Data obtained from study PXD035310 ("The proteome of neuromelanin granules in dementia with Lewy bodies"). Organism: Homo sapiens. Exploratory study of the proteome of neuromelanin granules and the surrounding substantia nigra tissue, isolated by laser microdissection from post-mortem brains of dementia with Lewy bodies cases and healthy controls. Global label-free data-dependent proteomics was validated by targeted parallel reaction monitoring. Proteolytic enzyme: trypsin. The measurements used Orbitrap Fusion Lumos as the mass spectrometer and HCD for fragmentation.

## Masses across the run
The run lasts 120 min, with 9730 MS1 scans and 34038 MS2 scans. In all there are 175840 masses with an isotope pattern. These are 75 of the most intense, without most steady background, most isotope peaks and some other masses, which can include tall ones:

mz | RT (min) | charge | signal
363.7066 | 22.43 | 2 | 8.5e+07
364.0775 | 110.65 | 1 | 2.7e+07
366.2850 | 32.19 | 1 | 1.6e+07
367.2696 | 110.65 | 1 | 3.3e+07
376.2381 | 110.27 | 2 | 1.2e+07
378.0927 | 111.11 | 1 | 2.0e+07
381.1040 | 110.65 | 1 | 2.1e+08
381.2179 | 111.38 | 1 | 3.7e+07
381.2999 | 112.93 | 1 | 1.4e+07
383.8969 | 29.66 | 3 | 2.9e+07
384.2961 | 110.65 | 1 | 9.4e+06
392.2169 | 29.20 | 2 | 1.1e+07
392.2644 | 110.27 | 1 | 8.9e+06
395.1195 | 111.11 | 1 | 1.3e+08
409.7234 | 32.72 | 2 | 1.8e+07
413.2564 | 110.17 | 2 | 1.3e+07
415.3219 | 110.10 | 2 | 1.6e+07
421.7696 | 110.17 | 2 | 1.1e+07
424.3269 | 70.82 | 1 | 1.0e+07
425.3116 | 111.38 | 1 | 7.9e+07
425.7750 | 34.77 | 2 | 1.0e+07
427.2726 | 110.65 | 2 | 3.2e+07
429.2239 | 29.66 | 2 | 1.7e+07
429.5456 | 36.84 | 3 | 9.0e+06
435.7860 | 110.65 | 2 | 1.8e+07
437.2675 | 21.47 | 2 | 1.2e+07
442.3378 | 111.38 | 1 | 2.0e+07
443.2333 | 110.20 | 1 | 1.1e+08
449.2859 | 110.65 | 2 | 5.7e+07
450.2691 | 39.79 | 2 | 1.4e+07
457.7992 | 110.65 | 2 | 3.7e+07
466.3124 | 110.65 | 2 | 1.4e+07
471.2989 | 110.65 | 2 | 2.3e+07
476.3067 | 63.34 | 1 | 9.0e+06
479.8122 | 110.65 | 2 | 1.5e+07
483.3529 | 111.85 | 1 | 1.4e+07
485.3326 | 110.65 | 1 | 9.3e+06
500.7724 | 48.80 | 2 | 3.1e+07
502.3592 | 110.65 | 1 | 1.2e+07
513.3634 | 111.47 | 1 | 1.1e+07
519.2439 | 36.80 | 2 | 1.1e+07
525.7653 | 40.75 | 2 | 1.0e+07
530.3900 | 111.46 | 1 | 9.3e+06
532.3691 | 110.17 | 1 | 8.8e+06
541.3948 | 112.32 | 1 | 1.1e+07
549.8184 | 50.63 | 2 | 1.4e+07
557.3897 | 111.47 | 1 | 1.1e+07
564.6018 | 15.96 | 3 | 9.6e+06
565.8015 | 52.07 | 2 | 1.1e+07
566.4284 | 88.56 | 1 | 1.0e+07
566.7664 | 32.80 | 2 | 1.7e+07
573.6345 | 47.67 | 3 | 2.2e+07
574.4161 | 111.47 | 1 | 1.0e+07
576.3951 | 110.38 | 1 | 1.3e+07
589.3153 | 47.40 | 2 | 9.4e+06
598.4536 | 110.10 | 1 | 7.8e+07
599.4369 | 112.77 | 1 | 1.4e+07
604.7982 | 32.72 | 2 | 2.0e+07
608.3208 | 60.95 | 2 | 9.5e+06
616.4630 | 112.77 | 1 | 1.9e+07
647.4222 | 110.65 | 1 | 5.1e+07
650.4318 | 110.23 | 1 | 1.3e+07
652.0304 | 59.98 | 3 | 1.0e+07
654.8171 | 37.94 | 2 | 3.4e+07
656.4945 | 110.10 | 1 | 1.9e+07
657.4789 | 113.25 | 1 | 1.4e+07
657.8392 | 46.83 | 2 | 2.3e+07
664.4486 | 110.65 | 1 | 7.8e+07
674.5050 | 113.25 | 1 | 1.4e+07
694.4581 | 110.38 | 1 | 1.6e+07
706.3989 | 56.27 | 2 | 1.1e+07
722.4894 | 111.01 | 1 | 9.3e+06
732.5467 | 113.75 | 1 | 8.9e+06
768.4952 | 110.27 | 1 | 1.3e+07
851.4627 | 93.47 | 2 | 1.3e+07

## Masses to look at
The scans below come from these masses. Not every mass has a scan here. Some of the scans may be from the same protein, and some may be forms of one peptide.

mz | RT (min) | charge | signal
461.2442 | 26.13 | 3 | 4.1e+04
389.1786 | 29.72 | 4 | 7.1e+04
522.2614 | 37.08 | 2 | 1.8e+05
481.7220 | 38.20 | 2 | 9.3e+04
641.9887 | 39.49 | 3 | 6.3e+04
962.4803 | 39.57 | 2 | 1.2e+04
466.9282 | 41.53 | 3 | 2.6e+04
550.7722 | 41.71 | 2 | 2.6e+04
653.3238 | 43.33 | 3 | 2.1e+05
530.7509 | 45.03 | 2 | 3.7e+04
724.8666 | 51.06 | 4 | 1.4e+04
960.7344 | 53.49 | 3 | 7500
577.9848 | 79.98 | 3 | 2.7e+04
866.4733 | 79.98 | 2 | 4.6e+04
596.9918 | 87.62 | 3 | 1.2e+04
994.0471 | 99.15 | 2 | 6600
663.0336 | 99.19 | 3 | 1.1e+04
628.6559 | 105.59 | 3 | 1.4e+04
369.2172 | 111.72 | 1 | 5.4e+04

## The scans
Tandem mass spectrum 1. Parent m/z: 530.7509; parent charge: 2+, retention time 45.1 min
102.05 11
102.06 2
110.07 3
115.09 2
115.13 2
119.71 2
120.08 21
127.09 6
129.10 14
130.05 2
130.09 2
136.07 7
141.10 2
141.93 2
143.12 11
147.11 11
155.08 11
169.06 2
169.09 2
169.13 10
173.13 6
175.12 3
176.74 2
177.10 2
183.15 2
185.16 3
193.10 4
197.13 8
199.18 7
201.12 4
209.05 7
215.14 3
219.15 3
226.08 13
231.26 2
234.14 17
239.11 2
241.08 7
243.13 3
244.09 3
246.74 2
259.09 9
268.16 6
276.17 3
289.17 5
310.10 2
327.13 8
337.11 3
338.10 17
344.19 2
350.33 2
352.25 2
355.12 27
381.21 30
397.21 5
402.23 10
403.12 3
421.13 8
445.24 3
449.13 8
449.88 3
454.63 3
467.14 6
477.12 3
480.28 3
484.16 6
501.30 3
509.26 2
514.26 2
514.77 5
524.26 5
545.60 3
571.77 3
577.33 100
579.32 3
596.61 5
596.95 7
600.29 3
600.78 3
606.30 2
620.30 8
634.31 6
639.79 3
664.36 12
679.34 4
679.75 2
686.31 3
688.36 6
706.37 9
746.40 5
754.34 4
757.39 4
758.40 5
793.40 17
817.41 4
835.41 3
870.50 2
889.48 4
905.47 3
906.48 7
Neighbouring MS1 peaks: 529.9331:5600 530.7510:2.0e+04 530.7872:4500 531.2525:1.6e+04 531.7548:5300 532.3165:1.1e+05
Matches:
* (pyro)-QNEEPVFSK, probability 99%
Protein: A-type potassium channel modulatory protein DPP6 (DPP6, P42658)
Peak annotations: 147.11 -> y1 | 234.14 -> y2 | 381.21 -> y3 | 480.28 -> y4 | 577.33 -> y5 | 289.17 -> y5^2 | 706.37 -> y6 | 835.41 -> y7 | 226.08 -> b2 | 355.12 -> b3 | 484.16 -> b4 | 129.10 -> y1-H2O | 130.09 -> y1-NH3 | 688.36 -> y6-H2O | 817.41 -> y7-H2O | 209.05 -> b2-NH3 | 337.11 -> b3-H2O | 338.10 -> b3-NH3 | 467.14 -> b4-NH3 | 327.13 -> a3 | 169.13 -> internal PV-CO | 197.13 -> internal PV | 241.08 -> internal EE-H2O | 244.09 -> internal NE | 259.09 -> internal EE | 344.19 -> internal PVF | 102.05 -> imm. E | 120.08 -> imm. F

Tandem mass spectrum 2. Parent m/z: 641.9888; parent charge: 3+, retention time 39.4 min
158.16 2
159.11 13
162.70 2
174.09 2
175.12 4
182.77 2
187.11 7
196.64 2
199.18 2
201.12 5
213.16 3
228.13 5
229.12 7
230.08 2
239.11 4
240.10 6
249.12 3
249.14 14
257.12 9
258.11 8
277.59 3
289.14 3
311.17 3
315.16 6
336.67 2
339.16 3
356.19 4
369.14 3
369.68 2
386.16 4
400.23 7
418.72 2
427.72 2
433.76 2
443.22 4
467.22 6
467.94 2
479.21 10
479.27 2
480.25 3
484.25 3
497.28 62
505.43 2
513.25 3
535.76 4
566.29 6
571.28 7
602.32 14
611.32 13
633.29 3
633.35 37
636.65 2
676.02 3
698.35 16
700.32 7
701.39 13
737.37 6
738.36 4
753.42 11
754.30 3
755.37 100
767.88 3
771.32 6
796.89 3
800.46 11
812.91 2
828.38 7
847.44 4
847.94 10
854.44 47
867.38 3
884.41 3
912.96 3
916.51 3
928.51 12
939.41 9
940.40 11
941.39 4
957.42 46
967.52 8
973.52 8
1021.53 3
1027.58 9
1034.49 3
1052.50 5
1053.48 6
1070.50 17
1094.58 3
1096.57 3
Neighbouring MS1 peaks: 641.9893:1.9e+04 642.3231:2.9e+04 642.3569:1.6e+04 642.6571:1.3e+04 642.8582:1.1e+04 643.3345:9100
Matches:
* SVQQQEQELVGSNPPQR, probability 99%
Protein: a variant or close relative of A-type potassium channel modulatory protein DPP6 (DPP6, P42658)
Peak annotations: 175.12 -> y1 | 400.23 -> y3 | 497.28 -> y4 | 249.14 -> y4^2 | 611.32 -> y5 | 698.35 -> y6 | 755.37 -> y7 | 854.44 -> y8 | 427.72 -> y8^2 | 967.52 -> y9 | 1096.57 -> y10 | 187.11 -> b2 | 315.16 -> b3 | 443.22 -> b4 | 571.28 -> b5 | 700.32 -> b6 | 828.38 -> b7 | 957.42 -> b8 | 1070.50 -> b9 | 480.25 -> y4-NH3 | 737.37 -> y7-H2O | 369.68 -> y7-NH3^2 | 418.72 -> y8-H2O^2 | 939.41 -> b8-H2O | 940.40 -> b8-NH3 | 1052.50 -> b9-H2O | 1053.48 -> b9-NH3 | 159.11 -> a2 | 213.16 -> internal LV | 228.13 -> internal VQ | 240.10 -> internal QE-H2O | 257.12 -> internal QQ | 258.11 -> internal QE | 356.19 -> internal VQQ | 386.16 -> internal QQE | 484.25 -> internal VQQQ

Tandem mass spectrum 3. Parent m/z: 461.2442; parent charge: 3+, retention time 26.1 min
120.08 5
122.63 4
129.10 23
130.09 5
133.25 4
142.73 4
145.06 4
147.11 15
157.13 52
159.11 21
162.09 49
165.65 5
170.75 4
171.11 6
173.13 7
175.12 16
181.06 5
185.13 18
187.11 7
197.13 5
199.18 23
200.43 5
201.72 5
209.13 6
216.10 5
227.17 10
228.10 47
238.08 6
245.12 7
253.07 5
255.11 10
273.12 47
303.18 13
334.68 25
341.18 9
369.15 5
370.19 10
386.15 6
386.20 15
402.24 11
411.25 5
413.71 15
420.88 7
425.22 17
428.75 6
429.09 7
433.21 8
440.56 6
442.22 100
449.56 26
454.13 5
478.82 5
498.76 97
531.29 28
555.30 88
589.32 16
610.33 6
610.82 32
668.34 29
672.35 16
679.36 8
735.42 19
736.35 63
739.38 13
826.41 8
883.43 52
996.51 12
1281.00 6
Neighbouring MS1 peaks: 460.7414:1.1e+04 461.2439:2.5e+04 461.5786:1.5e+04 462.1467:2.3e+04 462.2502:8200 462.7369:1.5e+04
Matches:
* KEQLDSGHRPSK, probability 80%
* another sequence or form, probability 20%
Protein: Reticulophagy regulator 1 (RETREG1, Q9H6L5), if the peptide is right
Peak annotations: 147.11 -> y1 | 883.43 -> y8 | 442.22 -> y8^2 | 996.51 -> y9 | 498.76 -> y9^2 | 386.20 -> b3 | 129.10 -> y1-H2O | 130.09 -> y1-NH3 | 433.21 -> y8-H2O^2

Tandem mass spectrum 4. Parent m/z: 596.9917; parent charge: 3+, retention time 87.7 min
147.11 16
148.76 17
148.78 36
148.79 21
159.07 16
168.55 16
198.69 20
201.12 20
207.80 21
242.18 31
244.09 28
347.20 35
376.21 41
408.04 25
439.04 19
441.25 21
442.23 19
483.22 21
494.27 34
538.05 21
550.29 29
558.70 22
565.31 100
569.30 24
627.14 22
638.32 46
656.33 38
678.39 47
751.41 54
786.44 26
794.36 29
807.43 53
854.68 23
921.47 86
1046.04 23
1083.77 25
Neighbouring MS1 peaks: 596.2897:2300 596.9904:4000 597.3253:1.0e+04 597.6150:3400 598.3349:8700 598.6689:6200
Matches:
* (cam)-VIGNQSLVNELAFTAR, probability 75%
* another sequence or form, probability 25%
Protein: Delta(3,5)-Delta(2,4)-dienoyl-CoA isomerase, mitochondrial (ECH1, Q13011), if the peptide is right
Peak annotations: 347.20 -> y3 | 494.27 -> y4 | 565.31 -> y5 | 678.39 -> y6 | 807.43 -> y7 | 921.47 -> y8 | 441.25 -> b4 | 569.30 -> b5 | 656.33 -> b6 | 638.32 -> b6-H2O | 751.41 -> b7-H2O | 242.18 -> a2 | 201.12 -> internal SL | 244.09 -> internal NE

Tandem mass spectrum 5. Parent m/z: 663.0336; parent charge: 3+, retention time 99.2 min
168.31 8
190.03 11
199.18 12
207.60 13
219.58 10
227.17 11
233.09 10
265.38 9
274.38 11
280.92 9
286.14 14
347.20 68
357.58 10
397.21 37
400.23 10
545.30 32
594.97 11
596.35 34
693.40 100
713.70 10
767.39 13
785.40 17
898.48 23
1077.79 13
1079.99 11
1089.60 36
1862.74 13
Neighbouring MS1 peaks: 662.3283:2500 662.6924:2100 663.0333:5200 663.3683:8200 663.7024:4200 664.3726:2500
Matches:
* ADVAVESLIPGLEPPVPQR, probability 90%
Protein: AP2-associated protein kinase 1 (AAK1, Q2M2I8)
Peak annotations: 400.23 -> y3 | 596.35 -> y5 | 693.40 -> y6 | 347.20 -> y6^2 | 1089.60 -> y10 | 545.30 -> y10^2 | 286.14 -> b3 | 785.40 -> b8 | 898.48 -> b9 | 767.39 -> b8-H2O | 199.18 -> internal LI-CO | 227.17 -> internal LI | 397.21 -> internal PGLE

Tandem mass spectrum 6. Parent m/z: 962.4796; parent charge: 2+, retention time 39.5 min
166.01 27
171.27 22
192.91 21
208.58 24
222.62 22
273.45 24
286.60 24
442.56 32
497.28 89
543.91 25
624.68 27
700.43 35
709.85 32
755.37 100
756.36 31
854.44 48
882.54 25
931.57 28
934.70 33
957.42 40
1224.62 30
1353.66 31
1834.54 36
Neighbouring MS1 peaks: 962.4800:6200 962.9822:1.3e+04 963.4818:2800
The same neutral mass as scan 2, at another charge and at about the same time. The peaks in common include scan 2's b8, y4, y7 and y8.
Matches:
* SVQQQEQELVGSNPPQR, probability 90%
Protein: a variant or close relative of A-type potassium channel modulatory protein DPP6 (DPP6, P42658)
Peak annotations: 497.28 -> y4 | 755.37 -> y7 | 854.44 -> y8 | 1224.62 -> y11 | 1353.66 -> y12 | 957.42 -> b8

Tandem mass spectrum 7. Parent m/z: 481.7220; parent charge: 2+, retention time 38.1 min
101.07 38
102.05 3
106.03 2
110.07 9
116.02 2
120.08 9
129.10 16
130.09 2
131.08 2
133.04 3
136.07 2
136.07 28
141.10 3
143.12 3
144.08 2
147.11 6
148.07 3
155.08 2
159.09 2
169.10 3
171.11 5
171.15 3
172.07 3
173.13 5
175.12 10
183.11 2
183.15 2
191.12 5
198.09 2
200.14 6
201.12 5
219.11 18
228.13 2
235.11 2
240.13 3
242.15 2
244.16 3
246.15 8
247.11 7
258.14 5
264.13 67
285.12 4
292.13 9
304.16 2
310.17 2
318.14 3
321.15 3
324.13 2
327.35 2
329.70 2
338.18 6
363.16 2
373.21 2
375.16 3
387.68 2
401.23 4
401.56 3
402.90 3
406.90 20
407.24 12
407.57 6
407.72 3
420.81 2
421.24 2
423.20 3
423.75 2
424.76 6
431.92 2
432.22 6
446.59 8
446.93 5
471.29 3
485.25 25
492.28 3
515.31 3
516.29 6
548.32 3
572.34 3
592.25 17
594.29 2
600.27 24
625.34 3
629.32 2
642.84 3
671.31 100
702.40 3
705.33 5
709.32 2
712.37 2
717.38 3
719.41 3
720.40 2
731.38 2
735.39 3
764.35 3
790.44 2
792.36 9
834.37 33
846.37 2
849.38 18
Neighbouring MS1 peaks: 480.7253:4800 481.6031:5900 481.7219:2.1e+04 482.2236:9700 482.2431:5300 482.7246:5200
Matches:
* (cam)-AYADFYR, probability 85%
* another sequence or form, probability 15%
Protein: Cytochrome c oxidase subunit 6C (COX6C, P09669)
Peak annotations: 175.12 -> y1 | 338.18 -> y2 | 485.25 -> y3 | 600.27 -> y4 | 671.31 -> y5 | 834.37 -> y6 | 292.13 -> b2 | 363.16 -> b3 | 321.15 -> y2-NH3 | 101.07 -> a1 | 264.13 -> a2 | 235.11 -> internal YA | 120.08 -> imm. F | 136.07 -> imm. Y

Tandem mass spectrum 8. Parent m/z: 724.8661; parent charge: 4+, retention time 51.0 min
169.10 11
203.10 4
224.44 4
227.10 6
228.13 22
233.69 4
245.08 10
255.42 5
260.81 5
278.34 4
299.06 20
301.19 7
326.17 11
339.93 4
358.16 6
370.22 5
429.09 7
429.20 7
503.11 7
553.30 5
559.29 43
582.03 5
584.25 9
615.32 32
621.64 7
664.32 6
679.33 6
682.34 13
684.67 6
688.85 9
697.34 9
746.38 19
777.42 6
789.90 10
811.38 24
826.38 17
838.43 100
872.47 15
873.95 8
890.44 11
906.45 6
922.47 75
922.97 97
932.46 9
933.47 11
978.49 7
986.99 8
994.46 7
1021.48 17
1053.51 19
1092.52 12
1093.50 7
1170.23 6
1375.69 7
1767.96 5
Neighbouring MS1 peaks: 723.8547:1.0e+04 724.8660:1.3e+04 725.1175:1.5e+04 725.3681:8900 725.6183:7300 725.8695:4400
Matches:
* VQPEVEELEPAPSGPGQQVADKHELGR, probability 90%
Protein: Synaptotagmin-5 (SYT5, O00445)
Peak annotations: 370.22 -> y6^2 | 746.38 -> y14^2 | 789.90 -> y15^2 | 838.43 -> y16^2 | 559.29 -> y16^3 | 873.95 -> y17^2 | 922.47 -> y18^2 | 615.32 -> y18^3 | 986.99 -> y19^2 | 890.44 -> y25^3 | 228.13 -> b2 | 553.30 -> b5 | 682.34 -> b6 | 811.38 -> b7 | 1053.51 -> b9 | 978.49 -> y19-NH3^2 | 664.32 -> b6-H2O | 906.45 -> b8-H2O | 169.10 -> internal PA | 227.10 -> internal PE | 326.17 -> internal PEV | 358.16 -> internal EVE | 584.25 -> internal PEVEE | 697.34 -> internal PEVEEL | 922.97 -> y18^2 M+1

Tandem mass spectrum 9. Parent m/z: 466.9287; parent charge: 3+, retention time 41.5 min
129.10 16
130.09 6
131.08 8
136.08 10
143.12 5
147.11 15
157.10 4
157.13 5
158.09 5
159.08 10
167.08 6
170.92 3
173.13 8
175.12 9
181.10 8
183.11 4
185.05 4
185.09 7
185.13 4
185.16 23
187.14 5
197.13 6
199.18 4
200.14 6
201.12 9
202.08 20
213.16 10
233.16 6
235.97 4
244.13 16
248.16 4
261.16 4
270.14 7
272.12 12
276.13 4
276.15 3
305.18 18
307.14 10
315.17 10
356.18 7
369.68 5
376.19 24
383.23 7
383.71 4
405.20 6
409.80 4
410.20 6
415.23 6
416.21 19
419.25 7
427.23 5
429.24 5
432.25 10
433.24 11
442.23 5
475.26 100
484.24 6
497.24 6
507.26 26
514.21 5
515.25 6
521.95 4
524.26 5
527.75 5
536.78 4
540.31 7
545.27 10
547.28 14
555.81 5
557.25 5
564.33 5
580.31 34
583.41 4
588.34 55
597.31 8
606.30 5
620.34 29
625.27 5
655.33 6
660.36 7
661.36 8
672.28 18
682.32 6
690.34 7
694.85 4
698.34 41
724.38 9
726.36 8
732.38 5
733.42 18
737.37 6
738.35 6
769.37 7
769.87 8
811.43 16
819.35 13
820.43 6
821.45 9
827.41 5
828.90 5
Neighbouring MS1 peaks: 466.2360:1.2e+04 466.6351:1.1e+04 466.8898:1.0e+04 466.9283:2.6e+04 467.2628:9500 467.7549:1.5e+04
Matches:
* (cam)-DVKPSNILVNSR, probability 50%
* D(cam)VKPSNILVNSR, probability 15%
* another sequence or form, probability 35%
Same sequence; the site is what is uncertain.
Protein: Dual specificity mitogen-activated protein kinase kinase 1 (MAP2K1, Q02750) (or a close relative), if the peptide is right
Peak annotations, assuming the first: 175.12 -> y1 | 376.19 -> y3 | 475.26 -> y4 | 588.34 -> y5 | 564.33 -> y10^2 | 272.12 -> b2 | 698.34 -> b6 | 811.43 -> b7 | 158.09 -> y1-NH3 | 555.81 -> y10-NH3^2 | 244.13 -> a2 | 315.17 -> internal SNI | 427.23 -> internal KPSN

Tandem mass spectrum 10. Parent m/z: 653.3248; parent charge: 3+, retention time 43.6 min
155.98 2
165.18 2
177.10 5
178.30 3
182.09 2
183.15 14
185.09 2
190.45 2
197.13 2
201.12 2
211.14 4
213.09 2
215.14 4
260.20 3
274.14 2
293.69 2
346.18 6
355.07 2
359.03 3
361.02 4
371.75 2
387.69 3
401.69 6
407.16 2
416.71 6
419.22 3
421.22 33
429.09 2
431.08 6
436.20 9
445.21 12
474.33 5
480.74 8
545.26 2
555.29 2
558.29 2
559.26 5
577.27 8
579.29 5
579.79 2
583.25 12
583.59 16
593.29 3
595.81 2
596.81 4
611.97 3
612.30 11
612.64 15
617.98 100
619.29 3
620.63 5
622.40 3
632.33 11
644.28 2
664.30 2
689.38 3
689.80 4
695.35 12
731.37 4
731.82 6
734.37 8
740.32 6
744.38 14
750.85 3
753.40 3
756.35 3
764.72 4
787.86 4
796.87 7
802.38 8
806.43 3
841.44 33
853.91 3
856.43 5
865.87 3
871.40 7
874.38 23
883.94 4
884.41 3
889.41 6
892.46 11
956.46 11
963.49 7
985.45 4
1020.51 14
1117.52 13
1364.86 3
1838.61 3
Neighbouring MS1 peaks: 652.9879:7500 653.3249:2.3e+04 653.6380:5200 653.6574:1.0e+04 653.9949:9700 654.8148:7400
Matches:
* IPH(cam)GDPQSLDPPEVSNAK, probability 25%
* (cam)-IPHGDPQSLDPPEVSNAK, probability 10%
* IPHGD(cam)PQSLDPPEVSNAK, probability 5%
* another sequence or form, probability 60%
Same sequence; the site is what is uncertain.
Protein: A-type potassium channel modulatory protein DPP6 (DPP6, P42658), if the peptide is right
Peak annotations, assuming the first: 419.22 -> y4 | 744.38 -> y7 | 841.44 -> y8 | 421.22 -> y8^2 | 956.46 -> y9 | 211.14 -> b2 | 577.27 -> b5 | 802.38 -> b7 | 401.69 -> b7^2 | 889.41 -> b8 | 1117.52 -> b10 | 559.26 -> b10^2 | 201.12 -> y2-NH3 | 871.40 -> b8-H2O | 436.20 -> b8-H2O^2 | 183.15 -> a2

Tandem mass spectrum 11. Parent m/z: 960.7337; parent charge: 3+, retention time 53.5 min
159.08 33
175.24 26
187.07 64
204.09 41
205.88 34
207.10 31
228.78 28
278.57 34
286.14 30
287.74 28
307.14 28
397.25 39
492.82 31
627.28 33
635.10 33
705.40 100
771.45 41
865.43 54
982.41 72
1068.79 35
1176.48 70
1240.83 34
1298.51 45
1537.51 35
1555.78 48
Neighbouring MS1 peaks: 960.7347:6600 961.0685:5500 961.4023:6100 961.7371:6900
Matches:
* DAVNEC(cam)DITEYC(cam)TGDSGQC(cam)PPNLHK, probability 90%
Protein: Disintegrin and metalloproteinase domain-containing protein 23 (ADAM23, O75077)
Peak annotations: 397.25 -> y3 | 705.40 -> y6 | 865.43 -> y7 | 982.41 -> y17^2 | 1176.48 -> y20^2 | 187.07 -> b2 | 286.14 -> b3 | 159.08 -> a2

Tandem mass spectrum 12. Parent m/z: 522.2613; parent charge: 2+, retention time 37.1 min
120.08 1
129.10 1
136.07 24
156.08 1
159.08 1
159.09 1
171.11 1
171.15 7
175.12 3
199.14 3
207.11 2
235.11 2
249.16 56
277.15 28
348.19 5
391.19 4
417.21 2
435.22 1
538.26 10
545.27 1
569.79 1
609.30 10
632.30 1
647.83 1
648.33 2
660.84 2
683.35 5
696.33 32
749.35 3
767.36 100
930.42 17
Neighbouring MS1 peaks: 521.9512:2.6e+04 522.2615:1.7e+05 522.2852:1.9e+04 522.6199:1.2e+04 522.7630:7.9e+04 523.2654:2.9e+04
Matches:
* LYASAFSER, probability 99%
Protein: A-type potassium channel modulatory protein DPP6 (DPP6, P42658) (or a close relative)
Peak annotations: 175.12 -> y1 | 391.19 -> y3 | 538.26 -> y4 | 609.30 -> y5 | 696.33 -> y6 | 767.36 -> y7 | 930.42 -> y8 | 277.15 -> b2 | 348.19 -> b3 | 435.22 -> b4 | 749.35 -> y7-H2O | 417.21 -> b4-H2O | 249.16 -> a2 | 159.08 -> internal AS | 207.11 -> internal YA-CO | 235.11 -> internal YA | 120.08 -> imm. F | 136.07 -> imm. Y

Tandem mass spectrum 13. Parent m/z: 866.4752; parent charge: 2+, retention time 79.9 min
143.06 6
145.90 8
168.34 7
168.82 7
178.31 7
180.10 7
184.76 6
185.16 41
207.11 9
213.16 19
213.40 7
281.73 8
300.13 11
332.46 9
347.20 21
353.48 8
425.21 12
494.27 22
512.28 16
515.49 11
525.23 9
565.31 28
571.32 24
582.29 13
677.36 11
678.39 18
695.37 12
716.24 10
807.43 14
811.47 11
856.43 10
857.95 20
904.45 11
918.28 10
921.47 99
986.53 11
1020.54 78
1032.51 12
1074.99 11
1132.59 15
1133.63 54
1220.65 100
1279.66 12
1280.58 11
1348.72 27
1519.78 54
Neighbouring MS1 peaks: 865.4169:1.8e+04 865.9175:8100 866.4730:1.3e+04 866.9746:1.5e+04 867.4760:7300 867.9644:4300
Matches:
* VIGNQSLVNELAFTAR, probability 99%
Protein: Delta(3,5)-Delta(2,4)-dienoyl-CoA isomerase, mitochondrial (ECH1, Q13011)
Peak annotations: 347.20 -> y3 | 494.27 -> y4 | 565.31 -> y5 | 678.39 -> y6 | 807.43 -> y7 | 921.47 -> y8 | 1020.54 -> y9 | 1133.63 -> y10 | 1220.65 -> y11 | 1348.72 -> y12 | 1519.78 -> y14 | 213.16 -> b2 | 512.28 -> b5 | 811.47 -> b8 | 904.45 -> y8-NH3 | 582.29 -> b6-NH3 | 695.37 -> b7-NH3 | 185.16 -> a2 | 857.95 -> parent-NH3^2 | 300.13 -> internal GNQ

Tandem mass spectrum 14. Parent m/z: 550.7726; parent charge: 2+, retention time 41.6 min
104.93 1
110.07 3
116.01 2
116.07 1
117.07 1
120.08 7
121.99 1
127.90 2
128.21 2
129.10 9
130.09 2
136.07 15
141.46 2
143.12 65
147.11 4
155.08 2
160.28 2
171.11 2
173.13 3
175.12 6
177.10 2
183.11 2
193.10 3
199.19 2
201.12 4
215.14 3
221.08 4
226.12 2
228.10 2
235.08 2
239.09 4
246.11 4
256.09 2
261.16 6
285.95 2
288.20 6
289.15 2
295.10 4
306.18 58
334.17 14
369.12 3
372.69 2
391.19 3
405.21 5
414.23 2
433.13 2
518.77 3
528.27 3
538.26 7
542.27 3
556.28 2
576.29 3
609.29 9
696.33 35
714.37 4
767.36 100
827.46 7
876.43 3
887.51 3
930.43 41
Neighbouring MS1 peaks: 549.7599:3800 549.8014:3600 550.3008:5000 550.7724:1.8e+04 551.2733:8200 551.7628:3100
Against scan 12, the neutral mass is about 57.02 Da heavier. Recurring here: scan 12's y1, y3, y4, y5, y6, y7 and y8. Shifted by that mass: that scan's b2 to 334.17, b3 to 405.21.
Matches:
* (cam)-LYASAFSER, probability 85%
* another sequence or form, probability 15%
Protein: A-type potassium channel modulatory protein DPP6 (DPP6, P42658) (or a close relative)
Peak annotations: 175.12 -> y1 | 391.19 -> y3 | 538.26 -> y4 | 609.29 -> y5 | 696.33 -> y6 | 767.36 -> y7 | 930.43 -> y8 | 171.11 -> b1 | 334.17 -> b2 | 405.21 -> b3 | 143.12 -> a1 | 306.18 -> a2 | 120.08 -> imm. F | 136.07 -> imm. Y

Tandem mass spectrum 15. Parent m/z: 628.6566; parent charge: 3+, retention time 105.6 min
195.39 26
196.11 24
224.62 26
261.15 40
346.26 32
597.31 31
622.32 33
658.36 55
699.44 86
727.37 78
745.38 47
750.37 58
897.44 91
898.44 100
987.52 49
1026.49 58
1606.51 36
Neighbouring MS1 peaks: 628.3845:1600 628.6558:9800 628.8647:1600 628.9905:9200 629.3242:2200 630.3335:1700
Matches:
* (cam)-LPSGVFSLEFQDFVNK, probability 35%
* another sequence or form, probability 65%
Protein: Dual specificity mitogen-activated protein kinase kinase 1 (MAP2K1, Q02750), if the peptide is right
Peak annotations: 261.15 -> y2 | 622.32 -> y5 | 750.37 -> y6 | 897.44 -> y7 | 1026.49 -> y8 | 658.36 -> b6 | 745.38 -> b7 | 987.52 -> b9 | 727.37 -> b7-H2O | 898.44 -> y7 M+1

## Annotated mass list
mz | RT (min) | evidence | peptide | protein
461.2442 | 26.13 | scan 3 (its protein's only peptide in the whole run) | KEQLDSGHRPSK (uncertain) | RETREG1, if the peptide is right (rests on one peptide)
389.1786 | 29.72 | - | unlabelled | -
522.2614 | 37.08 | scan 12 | LYASAFSER | DPP6 (or a close relative)
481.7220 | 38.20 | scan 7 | (cam)-AYADFYR | COX6C
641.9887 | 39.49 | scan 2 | SVQQQEQELVGSNPPQR | a variant or close relative of DPP6
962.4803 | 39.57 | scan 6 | SVQQQEQELVGSNPPQR | a variant or close relative of DPP6
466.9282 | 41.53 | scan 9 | (cam)-DVKPSNILVNSR (uncertain) | MAP2K1 (or a close relative), if the peptide is right
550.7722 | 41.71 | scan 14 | (cam)-LYASAFSER | DPP6 (or a close relative)
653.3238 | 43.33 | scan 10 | IPH(cam)GDPQSLDPPEVSNAK (only a guess) | DPP6, if the peptide is right
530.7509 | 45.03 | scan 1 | (pyro)-QNEEPVFSK | DPP6
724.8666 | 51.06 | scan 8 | VQPEVEELEPAPSGPGQQVADKHELGR | SYT5
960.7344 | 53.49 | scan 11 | DAVNEC(cam)DITEYC(cam)TGDSGQC(cam)PPNLHK | ADAM23
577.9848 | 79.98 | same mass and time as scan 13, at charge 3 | VIGNQSLVNELAFTAR | ECH1
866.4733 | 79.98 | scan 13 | VIGNQSLVNELAFTAR | ECH1
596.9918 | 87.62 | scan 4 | (cam)-VIGNQSLVNELAFTAR (uncertain) | ECH1, if the peptide is right
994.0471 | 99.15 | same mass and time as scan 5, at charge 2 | ADVAVESLIPGLEPPVPQR | AAK1
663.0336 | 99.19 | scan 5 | ADVAVESLIPGLEPPVPQR | AAK1
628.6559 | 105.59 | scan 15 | (cam)-LPSGVFSLEFQDFVNK (only a guess) | MAP2K1, if the peptide is right
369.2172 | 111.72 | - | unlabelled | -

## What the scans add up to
- Scans 1, 2, 6, 12 and 14: 3 peptides of A-type potassium channel modulatory protein DPP6 (DPP6, P42658) or of its close relatives. Scan 10 may belong here too.